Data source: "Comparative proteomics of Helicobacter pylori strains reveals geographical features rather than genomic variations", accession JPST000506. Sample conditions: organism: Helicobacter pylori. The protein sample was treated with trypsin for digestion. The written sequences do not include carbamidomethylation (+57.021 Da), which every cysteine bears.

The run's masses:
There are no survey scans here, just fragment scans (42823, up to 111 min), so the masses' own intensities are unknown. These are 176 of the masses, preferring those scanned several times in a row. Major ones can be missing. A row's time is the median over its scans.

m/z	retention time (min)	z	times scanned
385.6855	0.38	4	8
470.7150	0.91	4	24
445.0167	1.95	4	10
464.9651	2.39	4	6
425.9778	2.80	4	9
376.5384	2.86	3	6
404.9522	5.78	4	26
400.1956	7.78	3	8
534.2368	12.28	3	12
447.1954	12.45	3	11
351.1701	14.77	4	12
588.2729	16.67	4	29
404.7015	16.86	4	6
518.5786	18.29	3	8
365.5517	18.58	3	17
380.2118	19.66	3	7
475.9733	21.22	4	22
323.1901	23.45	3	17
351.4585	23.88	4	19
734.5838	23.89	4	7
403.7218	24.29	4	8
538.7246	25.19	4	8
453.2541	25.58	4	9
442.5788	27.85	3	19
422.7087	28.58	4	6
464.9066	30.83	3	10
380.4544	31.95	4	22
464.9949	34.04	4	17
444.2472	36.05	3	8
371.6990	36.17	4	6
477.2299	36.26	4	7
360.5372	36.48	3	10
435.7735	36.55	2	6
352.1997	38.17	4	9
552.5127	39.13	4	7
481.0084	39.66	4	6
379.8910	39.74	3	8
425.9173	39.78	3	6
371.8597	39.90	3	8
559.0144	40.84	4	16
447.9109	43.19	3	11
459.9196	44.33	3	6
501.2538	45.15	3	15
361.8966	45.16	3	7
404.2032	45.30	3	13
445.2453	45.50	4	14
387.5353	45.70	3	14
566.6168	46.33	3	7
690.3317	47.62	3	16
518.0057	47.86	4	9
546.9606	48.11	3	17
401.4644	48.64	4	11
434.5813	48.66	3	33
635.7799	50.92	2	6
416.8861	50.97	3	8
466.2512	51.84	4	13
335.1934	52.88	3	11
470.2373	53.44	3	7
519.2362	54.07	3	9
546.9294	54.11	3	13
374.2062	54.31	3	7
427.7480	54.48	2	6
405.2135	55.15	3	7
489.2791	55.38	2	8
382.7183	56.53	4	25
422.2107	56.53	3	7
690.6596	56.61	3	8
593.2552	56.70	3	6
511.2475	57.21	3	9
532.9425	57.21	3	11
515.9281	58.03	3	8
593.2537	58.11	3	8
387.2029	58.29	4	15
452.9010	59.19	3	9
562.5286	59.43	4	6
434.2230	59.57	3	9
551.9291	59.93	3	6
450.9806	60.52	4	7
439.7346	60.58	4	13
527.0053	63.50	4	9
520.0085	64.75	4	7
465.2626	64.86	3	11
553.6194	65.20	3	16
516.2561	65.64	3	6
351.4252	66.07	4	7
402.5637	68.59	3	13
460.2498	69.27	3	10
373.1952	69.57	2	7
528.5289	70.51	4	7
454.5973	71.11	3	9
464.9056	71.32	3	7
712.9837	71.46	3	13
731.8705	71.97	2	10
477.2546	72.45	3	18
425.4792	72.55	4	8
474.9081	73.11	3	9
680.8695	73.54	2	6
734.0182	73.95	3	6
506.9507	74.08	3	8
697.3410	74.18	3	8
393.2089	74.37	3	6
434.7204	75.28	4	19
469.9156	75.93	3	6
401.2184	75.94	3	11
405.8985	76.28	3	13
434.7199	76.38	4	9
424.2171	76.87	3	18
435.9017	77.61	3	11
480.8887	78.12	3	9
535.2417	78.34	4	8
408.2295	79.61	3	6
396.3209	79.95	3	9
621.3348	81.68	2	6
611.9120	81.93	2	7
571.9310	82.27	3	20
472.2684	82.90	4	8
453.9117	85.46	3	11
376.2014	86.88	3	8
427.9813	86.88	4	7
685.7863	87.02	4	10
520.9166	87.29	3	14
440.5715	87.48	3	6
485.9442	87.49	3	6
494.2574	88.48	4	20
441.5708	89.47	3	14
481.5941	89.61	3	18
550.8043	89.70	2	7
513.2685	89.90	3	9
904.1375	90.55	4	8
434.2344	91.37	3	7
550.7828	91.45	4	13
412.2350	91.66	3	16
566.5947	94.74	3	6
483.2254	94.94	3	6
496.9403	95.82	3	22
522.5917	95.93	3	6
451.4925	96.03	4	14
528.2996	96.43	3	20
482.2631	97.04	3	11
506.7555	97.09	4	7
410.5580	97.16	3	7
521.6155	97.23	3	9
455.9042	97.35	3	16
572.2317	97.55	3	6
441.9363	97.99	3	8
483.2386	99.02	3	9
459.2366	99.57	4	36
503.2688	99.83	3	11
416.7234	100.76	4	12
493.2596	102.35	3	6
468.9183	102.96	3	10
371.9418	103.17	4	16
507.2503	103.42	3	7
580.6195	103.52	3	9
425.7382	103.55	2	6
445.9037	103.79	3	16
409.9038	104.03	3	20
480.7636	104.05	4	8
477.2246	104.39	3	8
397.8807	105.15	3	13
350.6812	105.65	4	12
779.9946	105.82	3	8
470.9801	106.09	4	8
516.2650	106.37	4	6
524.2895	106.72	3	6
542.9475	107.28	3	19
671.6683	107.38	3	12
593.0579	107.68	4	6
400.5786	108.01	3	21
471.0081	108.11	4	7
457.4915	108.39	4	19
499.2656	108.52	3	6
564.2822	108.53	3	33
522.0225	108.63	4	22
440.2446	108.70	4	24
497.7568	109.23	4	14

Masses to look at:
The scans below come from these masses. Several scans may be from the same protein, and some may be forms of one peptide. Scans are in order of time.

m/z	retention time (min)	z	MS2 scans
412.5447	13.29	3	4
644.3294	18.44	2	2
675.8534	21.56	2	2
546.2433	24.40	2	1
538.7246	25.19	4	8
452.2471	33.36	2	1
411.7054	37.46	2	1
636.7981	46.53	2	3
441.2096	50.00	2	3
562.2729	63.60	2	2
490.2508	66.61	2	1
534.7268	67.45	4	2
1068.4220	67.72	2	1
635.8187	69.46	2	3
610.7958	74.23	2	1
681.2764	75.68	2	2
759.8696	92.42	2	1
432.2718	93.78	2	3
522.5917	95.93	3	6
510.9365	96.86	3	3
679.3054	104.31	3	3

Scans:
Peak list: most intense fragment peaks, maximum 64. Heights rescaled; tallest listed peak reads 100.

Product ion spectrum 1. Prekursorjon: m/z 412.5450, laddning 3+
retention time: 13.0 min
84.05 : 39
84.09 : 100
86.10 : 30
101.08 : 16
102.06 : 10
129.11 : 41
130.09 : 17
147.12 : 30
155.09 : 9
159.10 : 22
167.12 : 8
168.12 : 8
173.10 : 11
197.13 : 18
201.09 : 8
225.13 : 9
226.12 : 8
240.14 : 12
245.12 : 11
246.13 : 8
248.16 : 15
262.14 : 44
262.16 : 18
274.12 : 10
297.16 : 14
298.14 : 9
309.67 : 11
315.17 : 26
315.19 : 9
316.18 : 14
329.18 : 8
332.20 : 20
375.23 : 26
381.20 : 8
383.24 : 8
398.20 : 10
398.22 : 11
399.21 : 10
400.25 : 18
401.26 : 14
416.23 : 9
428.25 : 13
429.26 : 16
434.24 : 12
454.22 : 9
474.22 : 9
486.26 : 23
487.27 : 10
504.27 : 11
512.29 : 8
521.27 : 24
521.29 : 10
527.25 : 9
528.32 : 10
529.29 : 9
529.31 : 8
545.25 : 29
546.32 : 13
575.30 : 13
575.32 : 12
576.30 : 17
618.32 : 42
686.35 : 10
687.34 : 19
Rank 1: EKVFNENLDK
Chance of being right: 85%
From: Conjugal transfer protein TrbB (ECC12_07690, A0A438PNV7)
Interpreted peaks: b2-H2O 240.14, y2-NH3 245.12, y2 262.14, b5++ 309.67, y3 375.23, b9++ 545.25, b5 618.32

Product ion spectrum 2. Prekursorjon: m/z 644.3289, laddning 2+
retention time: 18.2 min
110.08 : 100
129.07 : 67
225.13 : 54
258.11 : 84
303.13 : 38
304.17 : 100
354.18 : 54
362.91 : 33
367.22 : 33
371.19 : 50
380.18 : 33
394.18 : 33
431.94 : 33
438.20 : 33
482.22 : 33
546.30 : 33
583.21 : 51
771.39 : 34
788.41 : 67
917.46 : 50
Rank 1: QEIENKIEER
Chance of being right: 90%
From: Cysteine--tRNA ligase (cysS, P41259)
Interpreted peaks: b2 258.11, b3 371.19, b4-H2O 482.22, y4 546.30, y6-NH3 771.39, y7 917.46

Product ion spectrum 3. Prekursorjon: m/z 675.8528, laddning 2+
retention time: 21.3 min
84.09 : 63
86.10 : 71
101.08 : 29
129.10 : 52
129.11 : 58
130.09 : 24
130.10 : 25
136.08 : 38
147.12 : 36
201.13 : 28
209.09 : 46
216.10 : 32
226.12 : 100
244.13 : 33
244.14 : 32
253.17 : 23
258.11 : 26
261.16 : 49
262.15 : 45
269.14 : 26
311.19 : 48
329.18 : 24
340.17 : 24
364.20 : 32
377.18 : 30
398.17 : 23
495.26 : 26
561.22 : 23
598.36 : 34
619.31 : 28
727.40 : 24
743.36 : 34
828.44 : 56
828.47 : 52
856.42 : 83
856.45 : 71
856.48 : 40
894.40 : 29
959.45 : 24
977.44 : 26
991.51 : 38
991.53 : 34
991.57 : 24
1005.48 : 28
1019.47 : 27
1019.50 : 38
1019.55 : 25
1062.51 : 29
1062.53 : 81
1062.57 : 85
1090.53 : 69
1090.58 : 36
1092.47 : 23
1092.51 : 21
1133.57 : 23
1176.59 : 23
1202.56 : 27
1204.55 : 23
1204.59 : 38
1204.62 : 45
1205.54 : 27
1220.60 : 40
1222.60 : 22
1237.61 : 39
Rank 1: ISQLREEYANK
Chance of being right: 80%
Could also be: LSQLREEYANK (20%)
From: Cag pathogenicity island protein (cagA, Q9RF16)
Interpreted peaks for the leading candidate: Imm-R 129.11, y2-NH3 244.13, y2 261.16, b3 329.18, b6++ 364.20, y6++ 377.18, y4 495.26, b5 598.36, y10++ 619.31, b6 727.40, b7 856.45, b8 1019.50, b9 1090.53, y9-NH3 1133.57, b10 1204.59, y10-NH3 1220.60, y10 1237.61

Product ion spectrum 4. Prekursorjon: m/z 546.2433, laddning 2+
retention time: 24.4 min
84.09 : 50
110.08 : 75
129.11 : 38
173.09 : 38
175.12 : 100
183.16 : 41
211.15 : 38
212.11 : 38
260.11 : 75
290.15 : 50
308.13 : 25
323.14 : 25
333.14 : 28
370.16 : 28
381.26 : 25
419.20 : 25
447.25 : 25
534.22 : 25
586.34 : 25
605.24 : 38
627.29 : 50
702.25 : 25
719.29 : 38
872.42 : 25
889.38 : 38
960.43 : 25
Rank 1: MAGLNADEDR
Chance of being right: 99%
From: Cell division protein FtsA (ftsA, A0AAE7TR08)
Interpreted peaks: y1 175.12, y2 290.15, y4 534.22, y5 605.24, y6-NH3 702.25, y6 719.29, y8 889.38, y9 960.43

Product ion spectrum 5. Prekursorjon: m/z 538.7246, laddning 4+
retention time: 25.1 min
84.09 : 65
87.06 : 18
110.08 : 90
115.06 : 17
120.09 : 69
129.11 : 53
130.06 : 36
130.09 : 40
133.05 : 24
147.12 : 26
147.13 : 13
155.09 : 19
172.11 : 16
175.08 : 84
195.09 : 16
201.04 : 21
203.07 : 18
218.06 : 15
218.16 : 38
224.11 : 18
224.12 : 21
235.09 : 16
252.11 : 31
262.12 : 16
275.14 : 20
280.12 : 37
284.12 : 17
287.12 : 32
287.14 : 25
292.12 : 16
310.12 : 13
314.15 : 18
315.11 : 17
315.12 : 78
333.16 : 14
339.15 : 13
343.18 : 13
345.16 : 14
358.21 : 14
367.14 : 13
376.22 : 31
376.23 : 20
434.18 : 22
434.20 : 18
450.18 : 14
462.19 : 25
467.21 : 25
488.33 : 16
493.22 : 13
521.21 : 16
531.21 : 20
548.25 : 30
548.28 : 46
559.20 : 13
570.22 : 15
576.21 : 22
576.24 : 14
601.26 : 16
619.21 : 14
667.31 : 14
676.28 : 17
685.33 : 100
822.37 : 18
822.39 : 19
Rank 1: DSPGCFNAGNM(+15.99)YHHGDGATK
Chance of being right: 90%
From: a variant or close relative of Putative beta-lactamase HcpC (hcpC, O25728)
Interpreted peaks: b2 203.07, y4-H2O 358.21, y4 376.22, y9++ 493.22, y7-H2O 667.31, y7 685.33, y8 822.39

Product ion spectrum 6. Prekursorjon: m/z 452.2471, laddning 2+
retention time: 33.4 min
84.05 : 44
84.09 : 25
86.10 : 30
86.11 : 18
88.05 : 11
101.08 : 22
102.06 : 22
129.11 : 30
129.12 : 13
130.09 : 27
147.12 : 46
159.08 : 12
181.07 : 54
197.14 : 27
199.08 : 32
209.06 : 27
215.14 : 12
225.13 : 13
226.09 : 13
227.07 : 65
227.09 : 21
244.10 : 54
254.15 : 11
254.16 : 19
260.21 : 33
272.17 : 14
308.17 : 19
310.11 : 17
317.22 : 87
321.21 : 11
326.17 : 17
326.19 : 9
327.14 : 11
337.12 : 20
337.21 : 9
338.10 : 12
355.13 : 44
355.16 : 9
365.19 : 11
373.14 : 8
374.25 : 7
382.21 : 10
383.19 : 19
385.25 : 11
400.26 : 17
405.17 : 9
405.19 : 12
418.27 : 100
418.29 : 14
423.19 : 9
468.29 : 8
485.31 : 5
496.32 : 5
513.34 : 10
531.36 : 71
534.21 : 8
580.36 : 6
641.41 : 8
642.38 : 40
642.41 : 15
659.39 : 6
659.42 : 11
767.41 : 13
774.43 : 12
Rank 1: EDQLTGLK
Chance of being right: 95%
From: Cag pathogenicity island protein (cagA, Q9RF16)
Interpreted peaks: b2-H2O 227.07, y2 260.21, internal LTG 272.17, y3 317.22, y6-H2O++ 321.21, b3-H2O 355.13, b3 373.14, internal LTGL 385.25, y4-H2O 400.26, y4 418.27, y5-H2O 513.34, y5 531.36, y6-H2O 641.41, y6-NH3 642.38, y6 659.42, y7 774.43

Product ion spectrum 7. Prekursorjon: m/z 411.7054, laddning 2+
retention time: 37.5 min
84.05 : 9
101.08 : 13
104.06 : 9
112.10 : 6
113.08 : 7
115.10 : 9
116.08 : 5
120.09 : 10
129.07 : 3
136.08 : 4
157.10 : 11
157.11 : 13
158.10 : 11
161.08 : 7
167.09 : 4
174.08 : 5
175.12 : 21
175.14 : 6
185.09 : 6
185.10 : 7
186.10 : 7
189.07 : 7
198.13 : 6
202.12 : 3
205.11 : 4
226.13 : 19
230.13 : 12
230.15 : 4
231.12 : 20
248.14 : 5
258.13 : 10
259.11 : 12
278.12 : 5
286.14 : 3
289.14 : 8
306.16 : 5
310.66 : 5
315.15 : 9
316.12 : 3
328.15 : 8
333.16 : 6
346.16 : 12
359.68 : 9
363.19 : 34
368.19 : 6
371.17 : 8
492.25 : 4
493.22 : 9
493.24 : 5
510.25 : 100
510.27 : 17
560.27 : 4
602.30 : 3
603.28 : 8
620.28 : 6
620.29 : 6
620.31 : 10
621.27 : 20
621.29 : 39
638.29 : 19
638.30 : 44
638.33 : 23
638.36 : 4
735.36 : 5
Rank 1: SPQFGMR
Chance of being right: 99%
From: Uncharacterized protein (BIZ48_00040, A0A086RS75)
Interpreted peaks: a2 157.10, y1-H2O 157.11, b2 185.09, y2-NH3 289.14, y2 306.16, internal QFG 333.16, y3-NH3 346.16, y6-NH3++ 359.68, y3 363.19, y6++ 368.19, y4-H2O 492.25, y4-NH3 493.22, y4 510.25, y5-NH3 621.29, y5 638.30, y6 735.36

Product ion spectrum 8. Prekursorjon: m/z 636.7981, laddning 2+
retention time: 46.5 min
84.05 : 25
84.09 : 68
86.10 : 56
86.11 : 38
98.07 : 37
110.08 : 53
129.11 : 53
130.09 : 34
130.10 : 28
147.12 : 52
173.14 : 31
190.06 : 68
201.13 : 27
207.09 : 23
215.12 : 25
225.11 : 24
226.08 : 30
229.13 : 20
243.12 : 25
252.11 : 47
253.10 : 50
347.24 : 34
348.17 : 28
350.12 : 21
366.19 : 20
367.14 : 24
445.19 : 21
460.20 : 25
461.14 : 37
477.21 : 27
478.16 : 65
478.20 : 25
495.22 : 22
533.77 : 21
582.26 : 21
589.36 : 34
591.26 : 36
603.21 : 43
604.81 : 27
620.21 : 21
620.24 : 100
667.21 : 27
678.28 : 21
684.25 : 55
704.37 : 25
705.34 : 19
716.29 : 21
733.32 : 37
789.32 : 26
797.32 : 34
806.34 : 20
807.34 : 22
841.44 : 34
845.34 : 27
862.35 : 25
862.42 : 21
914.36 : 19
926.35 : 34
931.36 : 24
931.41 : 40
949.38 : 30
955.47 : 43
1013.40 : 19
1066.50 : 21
Rank 1: (+42.01)-M(+15.99)QNHDLESIK
Chance of being right: 90%
From: FKBP-type peptidyl-prolyl cis-trans isomerase SlyD (slyD, Q9ZK89)
Interpreted peaks: y5 589.36, b5-CH4SO 620.24, b5-NH3 667.21, b5 684.25, b6-CH4SO 733.32, b6 797.32, y7 841.44, y8 955.47, b8 1013.40, y9-NH3 1066.50

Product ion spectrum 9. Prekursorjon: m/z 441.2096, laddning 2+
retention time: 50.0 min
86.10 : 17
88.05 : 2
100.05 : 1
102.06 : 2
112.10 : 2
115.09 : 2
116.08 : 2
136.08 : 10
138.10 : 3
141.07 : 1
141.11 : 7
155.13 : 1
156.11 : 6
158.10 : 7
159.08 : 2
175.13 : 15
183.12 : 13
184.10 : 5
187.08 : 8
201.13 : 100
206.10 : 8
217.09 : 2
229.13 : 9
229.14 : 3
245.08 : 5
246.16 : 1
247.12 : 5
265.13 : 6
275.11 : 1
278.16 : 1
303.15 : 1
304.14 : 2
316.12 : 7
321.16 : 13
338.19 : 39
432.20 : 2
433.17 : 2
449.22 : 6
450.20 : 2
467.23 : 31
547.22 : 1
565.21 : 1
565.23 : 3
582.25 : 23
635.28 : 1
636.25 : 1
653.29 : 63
Rank 1: DLADEYR
Chance of being right: 98%
From: Uncharacterized protein (BIZ48_00040, A0A086RS75)
Interpreted peaks: y2-NH3 321.16, parent-H2O++ 432.20, y3-H2O 449.22, y3-NH3 450.20, y3 467.23, y4-NH3 565.23, y4 582.25, y5-H2O 635.28, y5-NH3 636.25, y5 653.29

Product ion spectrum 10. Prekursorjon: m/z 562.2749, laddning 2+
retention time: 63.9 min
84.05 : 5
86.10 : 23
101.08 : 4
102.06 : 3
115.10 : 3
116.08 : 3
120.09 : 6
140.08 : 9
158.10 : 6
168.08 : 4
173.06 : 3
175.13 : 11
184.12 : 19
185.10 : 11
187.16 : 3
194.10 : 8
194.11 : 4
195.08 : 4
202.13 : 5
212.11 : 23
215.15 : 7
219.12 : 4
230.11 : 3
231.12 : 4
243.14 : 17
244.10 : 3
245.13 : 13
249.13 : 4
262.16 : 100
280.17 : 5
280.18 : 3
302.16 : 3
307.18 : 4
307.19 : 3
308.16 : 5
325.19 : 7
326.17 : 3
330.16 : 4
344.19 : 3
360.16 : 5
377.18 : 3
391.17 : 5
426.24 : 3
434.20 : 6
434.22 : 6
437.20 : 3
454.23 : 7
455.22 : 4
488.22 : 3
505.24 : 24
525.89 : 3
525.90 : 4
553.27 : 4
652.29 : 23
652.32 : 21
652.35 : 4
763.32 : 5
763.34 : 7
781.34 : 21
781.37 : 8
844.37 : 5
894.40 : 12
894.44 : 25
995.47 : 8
Rank 1: QTLEFAGDSR
Chance of being right: 99%
From: Carbon-nitrogen hydrolase family protein (HGK51_01585, A0ABD7CB51)
Interpreted peaks: b2 230.11, b3-H2O 325.19, b3-NH3 326.17, y3 377.18, y4 434.20, b4-H2O 454.23, b4-NH3 455.22, y5-NH3 488.22, y5 505.24, parent-H2O++ 553.27, y6 652.32, y7-H2O 763.34, y7 781.34, b8-H2O 844.37, y8 894.44, y9 995.47

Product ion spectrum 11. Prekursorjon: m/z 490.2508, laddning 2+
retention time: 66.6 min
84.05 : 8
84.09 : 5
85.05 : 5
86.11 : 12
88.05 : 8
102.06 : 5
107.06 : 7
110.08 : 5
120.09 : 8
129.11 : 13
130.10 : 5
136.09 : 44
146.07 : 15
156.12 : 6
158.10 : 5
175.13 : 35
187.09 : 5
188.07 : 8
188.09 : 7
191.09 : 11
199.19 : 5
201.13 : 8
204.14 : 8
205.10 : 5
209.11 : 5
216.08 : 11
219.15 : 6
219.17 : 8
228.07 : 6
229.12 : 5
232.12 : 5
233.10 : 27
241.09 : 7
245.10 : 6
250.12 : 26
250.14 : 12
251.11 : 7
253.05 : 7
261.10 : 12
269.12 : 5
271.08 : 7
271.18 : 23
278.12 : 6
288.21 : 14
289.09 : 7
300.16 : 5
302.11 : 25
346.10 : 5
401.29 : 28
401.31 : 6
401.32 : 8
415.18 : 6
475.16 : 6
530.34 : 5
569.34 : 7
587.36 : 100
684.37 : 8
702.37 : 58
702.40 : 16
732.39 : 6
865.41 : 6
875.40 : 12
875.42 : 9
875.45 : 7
Rank 1: NYDGEILR
Chance of being right: 99%
From: Cysteine--tRNA ligase (cysS, P41259)
Interpreted peaks: y3 401.29, internal DGEI 415.18, y4 530.34, y5-H2O 569.34, y5 587.36, y6-H2O 684.37, y6 702.37

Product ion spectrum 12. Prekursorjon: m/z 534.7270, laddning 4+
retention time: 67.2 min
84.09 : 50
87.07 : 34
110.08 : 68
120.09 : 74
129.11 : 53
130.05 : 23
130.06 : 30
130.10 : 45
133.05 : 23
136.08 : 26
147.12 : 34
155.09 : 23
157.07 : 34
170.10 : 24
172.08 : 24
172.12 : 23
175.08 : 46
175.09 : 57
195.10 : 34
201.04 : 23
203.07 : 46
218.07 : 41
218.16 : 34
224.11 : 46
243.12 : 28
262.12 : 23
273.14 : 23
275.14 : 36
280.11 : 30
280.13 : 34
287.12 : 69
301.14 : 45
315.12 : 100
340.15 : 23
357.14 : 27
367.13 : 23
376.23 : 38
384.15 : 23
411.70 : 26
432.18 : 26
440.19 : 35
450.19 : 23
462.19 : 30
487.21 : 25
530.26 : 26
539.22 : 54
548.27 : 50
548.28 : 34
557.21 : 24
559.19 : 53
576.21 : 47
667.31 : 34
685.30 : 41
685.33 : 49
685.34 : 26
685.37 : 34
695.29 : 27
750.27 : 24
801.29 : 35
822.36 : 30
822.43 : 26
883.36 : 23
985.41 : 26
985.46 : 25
Rank 1: DSPGCFNAGNMYHHGDGATK
Chance of being right: 90%
From: a variant or close relative of Putative beta-lactamase HcpC (hcpC, O25728)
Interpreted peaks: y1 147.12, a2 175.08, b4 357.14, y4 376.23, y8++ 411.70, y6-H2O 530.26, y6 548.27, y7-H2O 667.31, y7 685.33, y9 985.46

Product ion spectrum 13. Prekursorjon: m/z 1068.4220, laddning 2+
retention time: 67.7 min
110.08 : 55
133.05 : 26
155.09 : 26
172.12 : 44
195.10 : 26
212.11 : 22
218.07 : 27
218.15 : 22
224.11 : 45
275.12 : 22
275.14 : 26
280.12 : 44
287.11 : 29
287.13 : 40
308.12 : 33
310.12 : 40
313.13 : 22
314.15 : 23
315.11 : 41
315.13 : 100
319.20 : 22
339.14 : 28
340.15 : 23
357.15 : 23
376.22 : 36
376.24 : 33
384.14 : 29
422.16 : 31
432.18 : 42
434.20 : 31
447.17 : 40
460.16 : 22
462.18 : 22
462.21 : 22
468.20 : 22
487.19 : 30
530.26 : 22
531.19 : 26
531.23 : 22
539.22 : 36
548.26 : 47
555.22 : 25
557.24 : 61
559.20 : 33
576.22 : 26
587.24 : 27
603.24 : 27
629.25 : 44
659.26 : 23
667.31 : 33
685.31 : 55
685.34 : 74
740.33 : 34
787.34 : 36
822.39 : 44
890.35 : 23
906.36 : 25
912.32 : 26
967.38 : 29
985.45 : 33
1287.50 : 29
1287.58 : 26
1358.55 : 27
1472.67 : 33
Same neutral mass as scan 12, in a different charge state. The peaks in common include scan 12's b4, y4, y6, y7 and y9.
Rank 1: DSPGCFNAGNMYHHGDGATK
Chance of being right: 90%
From: a variant or close relative of Putative beta-lactamase HcpC (hcpC, O25728)
Interpreted peaks: y3 319.20, b4-H2O 339.14, b4 357.15, y4 376.22, y6-H2O 530.26, y6 548.26, y7-H2O 667.31, y7 685.34, y8 822.39, b9 906.36, y9 985.45, y12 1287.58, y14 1472.67

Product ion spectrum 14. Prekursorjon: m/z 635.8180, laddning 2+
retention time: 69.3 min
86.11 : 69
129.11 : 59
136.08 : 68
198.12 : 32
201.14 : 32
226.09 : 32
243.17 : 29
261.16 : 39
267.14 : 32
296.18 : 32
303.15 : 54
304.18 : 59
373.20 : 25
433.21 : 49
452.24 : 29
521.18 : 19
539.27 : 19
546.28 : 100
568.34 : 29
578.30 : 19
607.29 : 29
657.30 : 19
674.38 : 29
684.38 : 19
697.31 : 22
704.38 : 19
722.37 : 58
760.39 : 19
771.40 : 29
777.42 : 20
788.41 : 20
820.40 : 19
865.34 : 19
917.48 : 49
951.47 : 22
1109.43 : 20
Rank 1: (-17.03)-QEIENKIEER
Chance of being right: 90%
From: Cysteine--tRNA ligase (cysS, P41259)
Interpreted peaks: y3 433.21, y4 546.28, y5 674.38, y6-NH3 771.40, y7 917.48

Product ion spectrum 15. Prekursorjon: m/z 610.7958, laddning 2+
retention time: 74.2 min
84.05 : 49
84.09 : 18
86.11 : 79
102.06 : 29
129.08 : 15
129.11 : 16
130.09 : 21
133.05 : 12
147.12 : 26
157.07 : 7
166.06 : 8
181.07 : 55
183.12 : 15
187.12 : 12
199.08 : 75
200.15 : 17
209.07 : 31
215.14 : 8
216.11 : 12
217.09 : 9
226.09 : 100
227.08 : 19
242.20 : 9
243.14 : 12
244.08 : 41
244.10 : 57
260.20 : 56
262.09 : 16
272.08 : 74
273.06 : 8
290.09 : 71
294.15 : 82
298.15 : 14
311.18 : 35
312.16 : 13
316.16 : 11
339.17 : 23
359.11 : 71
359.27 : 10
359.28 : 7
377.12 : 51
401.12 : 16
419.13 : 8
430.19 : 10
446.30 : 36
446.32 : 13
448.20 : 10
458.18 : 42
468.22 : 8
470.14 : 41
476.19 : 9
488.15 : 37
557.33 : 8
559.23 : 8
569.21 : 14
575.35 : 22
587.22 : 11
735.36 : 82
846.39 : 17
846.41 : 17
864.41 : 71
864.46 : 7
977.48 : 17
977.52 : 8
Rank 1: ENIECESVLK
Chance of being right: 90%
From: Universal stress protein HP_0031 (HP_0031, P64649)
Interpreted peaks: y3 359.27, y4 446.30, b4-H2O 468.22, y5-H2O 557.33, y5 575.35, y6 735.36, y7-H2O 846.39, y7 864.41, y8 977.48

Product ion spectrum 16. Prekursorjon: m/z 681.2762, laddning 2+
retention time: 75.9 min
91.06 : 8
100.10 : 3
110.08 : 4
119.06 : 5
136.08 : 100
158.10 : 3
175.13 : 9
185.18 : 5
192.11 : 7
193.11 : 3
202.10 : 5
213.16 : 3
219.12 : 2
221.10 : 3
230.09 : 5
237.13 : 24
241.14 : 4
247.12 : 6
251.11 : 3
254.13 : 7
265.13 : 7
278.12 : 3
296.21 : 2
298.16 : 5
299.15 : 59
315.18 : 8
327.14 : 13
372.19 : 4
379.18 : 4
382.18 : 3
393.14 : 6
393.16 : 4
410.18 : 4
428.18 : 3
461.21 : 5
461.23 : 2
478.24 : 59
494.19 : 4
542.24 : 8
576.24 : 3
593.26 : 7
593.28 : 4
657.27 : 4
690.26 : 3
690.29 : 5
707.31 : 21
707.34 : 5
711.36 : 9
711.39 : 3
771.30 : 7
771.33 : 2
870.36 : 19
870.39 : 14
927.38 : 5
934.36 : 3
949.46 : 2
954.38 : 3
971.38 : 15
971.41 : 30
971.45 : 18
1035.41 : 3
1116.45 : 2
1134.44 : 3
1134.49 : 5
Rank 1: YYTYNDYGM(+15.99)R
Chance of being right: 90%
From: Uncharacterized protein (BIZ48_00040, A0A086RS75)
Interpreted peaks: y3 379.18, b3-H2O 410.18, b3 428.18, y4-CH4SO 478.24, y4 542.24, y5 657.27, y6 771.30, y7 934.36, y8 1035.41, y9-CH4SO 1134.49

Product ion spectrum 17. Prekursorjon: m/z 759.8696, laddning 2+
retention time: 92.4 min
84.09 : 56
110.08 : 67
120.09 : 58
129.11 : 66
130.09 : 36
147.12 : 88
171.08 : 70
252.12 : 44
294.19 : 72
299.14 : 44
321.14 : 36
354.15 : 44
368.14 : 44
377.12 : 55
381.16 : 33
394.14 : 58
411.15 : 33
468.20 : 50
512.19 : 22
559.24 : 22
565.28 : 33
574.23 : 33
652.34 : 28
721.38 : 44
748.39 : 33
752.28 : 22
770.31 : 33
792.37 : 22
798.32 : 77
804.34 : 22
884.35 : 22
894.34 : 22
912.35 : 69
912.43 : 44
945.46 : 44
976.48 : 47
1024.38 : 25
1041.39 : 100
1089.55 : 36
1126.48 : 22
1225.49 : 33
Rank 1: (-17.03)-QNQGYSHNEIAFK
Chance of being right: 95%
From: Carboxy-S-adenosyl-L-methionine synthase (cmoA, O25150)
Interpreted peaks: y2 294.19, b3 354.15, b4-NH3 394.14, b9-H2O++ 512.19, b5 574.23, y6 721.38, b7 798.32, a8 884.35, b8-H2O 894.34, b8 912.35, y8 945.46, b9-NH3 1024.38, b9 1041.39

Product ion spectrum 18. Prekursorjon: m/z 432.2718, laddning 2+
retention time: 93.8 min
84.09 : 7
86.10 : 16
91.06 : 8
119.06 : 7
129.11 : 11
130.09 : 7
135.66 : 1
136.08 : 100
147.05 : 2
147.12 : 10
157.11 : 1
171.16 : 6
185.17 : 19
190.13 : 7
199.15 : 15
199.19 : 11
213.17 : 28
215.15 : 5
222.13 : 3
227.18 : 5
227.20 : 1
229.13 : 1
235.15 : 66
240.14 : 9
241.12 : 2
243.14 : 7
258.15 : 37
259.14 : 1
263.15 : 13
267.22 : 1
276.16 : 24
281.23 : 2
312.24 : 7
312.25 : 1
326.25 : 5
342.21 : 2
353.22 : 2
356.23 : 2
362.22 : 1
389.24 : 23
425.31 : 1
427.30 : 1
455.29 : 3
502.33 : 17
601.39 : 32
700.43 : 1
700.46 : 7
Rank 1: YVVLIEK
Chance of being right: 90%
From: Small ribosomal subunit protein uS15 (rpsO, P56022)
Interpreted peaks: y3 389.24, y4 502.33, y5 601.39, y6 700.46

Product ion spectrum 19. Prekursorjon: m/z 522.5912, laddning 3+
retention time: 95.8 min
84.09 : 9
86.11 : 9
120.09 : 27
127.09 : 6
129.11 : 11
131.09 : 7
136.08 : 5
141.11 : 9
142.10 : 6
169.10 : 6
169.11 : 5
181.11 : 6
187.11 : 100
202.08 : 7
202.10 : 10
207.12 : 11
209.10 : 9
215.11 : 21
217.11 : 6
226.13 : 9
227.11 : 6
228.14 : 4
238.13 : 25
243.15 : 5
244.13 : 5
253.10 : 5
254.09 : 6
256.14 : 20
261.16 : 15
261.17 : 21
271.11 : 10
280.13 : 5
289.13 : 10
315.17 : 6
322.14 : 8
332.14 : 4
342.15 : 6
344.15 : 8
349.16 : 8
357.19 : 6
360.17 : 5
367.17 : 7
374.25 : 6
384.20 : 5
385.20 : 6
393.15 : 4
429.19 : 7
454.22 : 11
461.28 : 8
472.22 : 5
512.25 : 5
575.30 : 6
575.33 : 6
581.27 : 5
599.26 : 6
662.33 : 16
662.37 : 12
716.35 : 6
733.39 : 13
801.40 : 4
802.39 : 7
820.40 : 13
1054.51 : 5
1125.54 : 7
Rank 1: DVEPASFSASNSINK
Chance of being right: 90%
From: Chemotaxis protein CheV3 (cheV3, O25154)
Interpreted peaks: y2-NH3 244.13, y2 261.16, y4 461.28, b6-H2O 581.27, b6 599.26, y7-NH3 716.35, y7 733.39, y8-H2O 802.39, y8 820.40, y10 1054.51, y11 1125.54

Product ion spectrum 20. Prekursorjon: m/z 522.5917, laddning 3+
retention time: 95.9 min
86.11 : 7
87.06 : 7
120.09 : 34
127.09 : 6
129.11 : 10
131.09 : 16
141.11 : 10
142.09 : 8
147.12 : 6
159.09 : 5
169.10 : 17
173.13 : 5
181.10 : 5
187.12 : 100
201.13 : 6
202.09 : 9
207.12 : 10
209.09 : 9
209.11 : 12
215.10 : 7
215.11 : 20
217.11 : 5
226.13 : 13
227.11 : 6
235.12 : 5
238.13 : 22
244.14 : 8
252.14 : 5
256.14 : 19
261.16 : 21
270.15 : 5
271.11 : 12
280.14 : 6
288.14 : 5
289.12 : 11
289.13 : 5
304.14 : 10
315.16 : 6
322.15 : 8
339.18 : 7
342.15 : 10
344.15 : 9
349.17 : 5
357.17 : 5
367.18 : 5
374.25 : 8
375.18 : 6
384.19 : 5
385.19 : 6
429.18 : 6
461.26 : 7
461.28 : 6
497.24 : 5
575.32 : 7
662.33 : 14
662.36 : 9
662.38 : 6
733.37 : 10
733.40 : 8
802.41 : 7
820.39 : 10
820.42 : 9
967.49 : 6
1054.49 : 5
Rank 1: DVEPASFSASNSINK
Chance of being right: 90%
From: Chemotaxis protein CheV3 (cheV3, O25154)
Interpreted peaks: b2 215.10, b3 344.15, y4 461.28, y5 575.32, y6 662.33, y7 733.37, y8-H2O 802.41, y8 820.42, y9 967.49

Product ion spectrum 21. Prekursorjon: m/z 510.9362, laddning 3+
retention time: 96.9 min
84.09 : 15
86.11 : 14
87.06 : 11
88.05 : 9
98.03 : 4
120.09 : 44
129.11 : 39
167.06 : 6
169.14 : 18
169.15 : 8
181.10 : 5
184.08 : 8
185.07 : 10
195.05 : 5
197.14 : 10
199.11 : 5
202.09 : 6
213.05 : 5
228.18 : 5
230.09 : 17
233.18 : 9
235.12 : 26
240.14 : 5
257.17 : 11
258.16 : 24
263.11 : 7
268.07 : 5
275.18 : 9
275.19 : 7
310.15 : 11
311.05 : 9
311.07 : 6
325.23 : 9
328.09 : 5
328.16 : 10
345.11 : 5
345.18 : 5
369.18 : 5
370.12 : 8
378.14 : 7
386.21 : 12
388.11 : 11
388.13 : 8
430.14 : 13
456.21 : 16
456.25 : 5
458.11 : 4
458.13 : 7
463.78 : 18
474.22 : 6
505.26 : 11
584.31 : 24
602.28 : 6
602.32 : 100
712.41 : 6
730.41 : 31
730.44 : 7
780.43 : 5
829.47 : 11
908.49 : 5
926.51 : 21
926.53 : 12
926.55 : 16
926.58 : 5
Rank 1: NDDFLPVKPTEQK
Chance of being right: 99%
From: Cell division protein FtsA (ftsA, A0AAE7TR08)
Interpreted peaks: b2-NH3 213.05, y2 275.18, internal PTEQ 456.21, internal KPTE 456.25, y8++ 463.78, y4 505.26, y5-H2O 584.31, y5 602.32, y6-H2O 712.41, y6 730.41, y7 829.47, y8 926.53

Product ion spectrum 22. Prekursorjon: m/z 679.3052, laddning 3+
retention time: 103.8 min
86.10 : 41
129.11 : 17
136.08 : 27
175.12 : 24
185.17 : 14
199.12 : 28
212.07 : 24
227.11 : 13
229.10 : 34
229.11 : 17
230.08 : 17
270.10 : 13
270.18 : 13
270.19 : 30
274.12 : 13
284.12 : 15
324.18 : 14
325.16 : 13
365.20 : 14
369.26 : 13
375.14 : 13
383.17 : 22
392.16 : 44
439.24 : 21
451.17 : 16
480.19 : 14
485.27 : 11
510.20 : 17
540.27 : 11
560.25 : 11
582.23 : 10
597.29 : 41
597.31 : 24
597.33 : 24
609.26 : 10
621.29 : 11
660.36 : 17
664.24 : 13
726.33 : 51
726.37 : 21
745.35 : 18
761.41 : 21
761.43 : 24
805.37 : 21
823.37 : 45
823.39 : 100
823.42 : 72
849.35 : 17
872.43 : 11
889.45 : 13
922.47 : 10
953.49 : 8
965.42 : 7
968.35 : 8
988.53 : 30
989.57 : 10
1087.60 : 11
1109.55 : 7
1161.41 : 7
Rank 1: NNYYTASADNVPEGTTYR
Chance of being right: 90%
From: Uncharacterized protein (BIZ48_00040, A0A086RS75)
Interpreted peaks: Imm-R 129.11, b2 229.10, b3 392.16, y3 439.24, y5 597.29, y6 726.33, y7 823.39, y8 922.47

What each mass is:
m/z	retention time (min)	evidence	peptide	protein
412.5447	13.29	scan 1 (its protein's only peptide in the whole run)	EKVFNENLDK	Conjugal transfer protein TrbB (A0A438PNV7) (rests on one peptide)
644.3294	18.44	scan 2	QEIENKIEER	cysS
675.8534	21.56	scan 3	ISQLREEYANK (I or L uncertain)	cagA
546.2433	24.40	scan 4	MAGLNADEDR	ftsA
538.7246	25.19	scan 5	DSPGCFNAGNM(+15.99)YHHGDGATK	a variant or close relative of hcpC
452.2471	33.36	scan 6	EDQLTGLK	cagA
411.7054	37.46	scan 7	SPQFGMR	Uncharacterized protein (A0A086RS75)
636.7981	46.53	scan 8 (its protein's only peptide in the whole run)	(+42.01)-M(+15.99)QNHDLESIK	slyD (rests on one peptide)
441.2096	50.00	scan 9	DLADEYR	Uncharacterized protein (A0A086RS75)
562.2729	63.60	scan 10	QTLEFAGDSR	Carbon-nitrogen hydrolase family protein (A0ABD7CB51)
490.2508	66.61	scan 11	NYDGEILR	cysS
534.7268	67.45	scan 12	DSPGCFNAGNMYHHGDGATK	a variant or close relative of hcpC
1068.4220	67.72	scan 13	DSPGCFNAGNMYHHGDGATK	a variant or close relative of hcpC
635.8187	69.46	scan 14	(-17.03)-QEIENKIEER	cysS
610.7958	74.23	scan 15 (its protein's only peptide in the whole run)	ENIECESVLK	HP_0031 (rests on one peptide)
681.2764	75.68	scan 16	YYTYNDYGM(+15.99)R	Uncharacterized protein (A0A086RS75)
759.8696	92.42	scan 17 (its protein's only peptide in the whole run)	(-17.03)-QNQGYSHNEIAFK	cmoA (rests on one peptide)
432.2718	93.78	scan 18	YVVLIEK	rpsO
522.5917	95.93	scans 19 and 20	DVEPASFSASNSINK	cheV3
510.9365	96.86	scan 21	NDDFLPVKPTEQK	ftsA
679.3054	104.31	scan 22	NNYYTASADNVPEGTTYR	Uncharacterized protein (A0A086RS75)

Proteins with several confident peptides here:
- Scans 2, 11 and 14: 2 peptides of Cysteine--tRNA ligase (cysS, P41259). These scans cover residues 286-293 and 417-426 of its 465 residues.
- Scans 3 and 6: 2 peptides of Cag pathogenicity island protein (cagA, Q9RF16). These scans cover residues 62-72 and 379-386 of its 1173 residues.
- Scans 4 and 21: 2 peptides of Cell division protein FtsA (ftsA, A0AAE7TR08). These scans cover residues 77-86 and 472-484 of its 498 residues.
- Scans 7, 9, 16 and 22: 4 peptides of Uncharacterized protein (BIZ48_00040, A0A086RS75). These scans cover residues 126-132, 146-155, 210-216 and 252-269 of its 286 residues.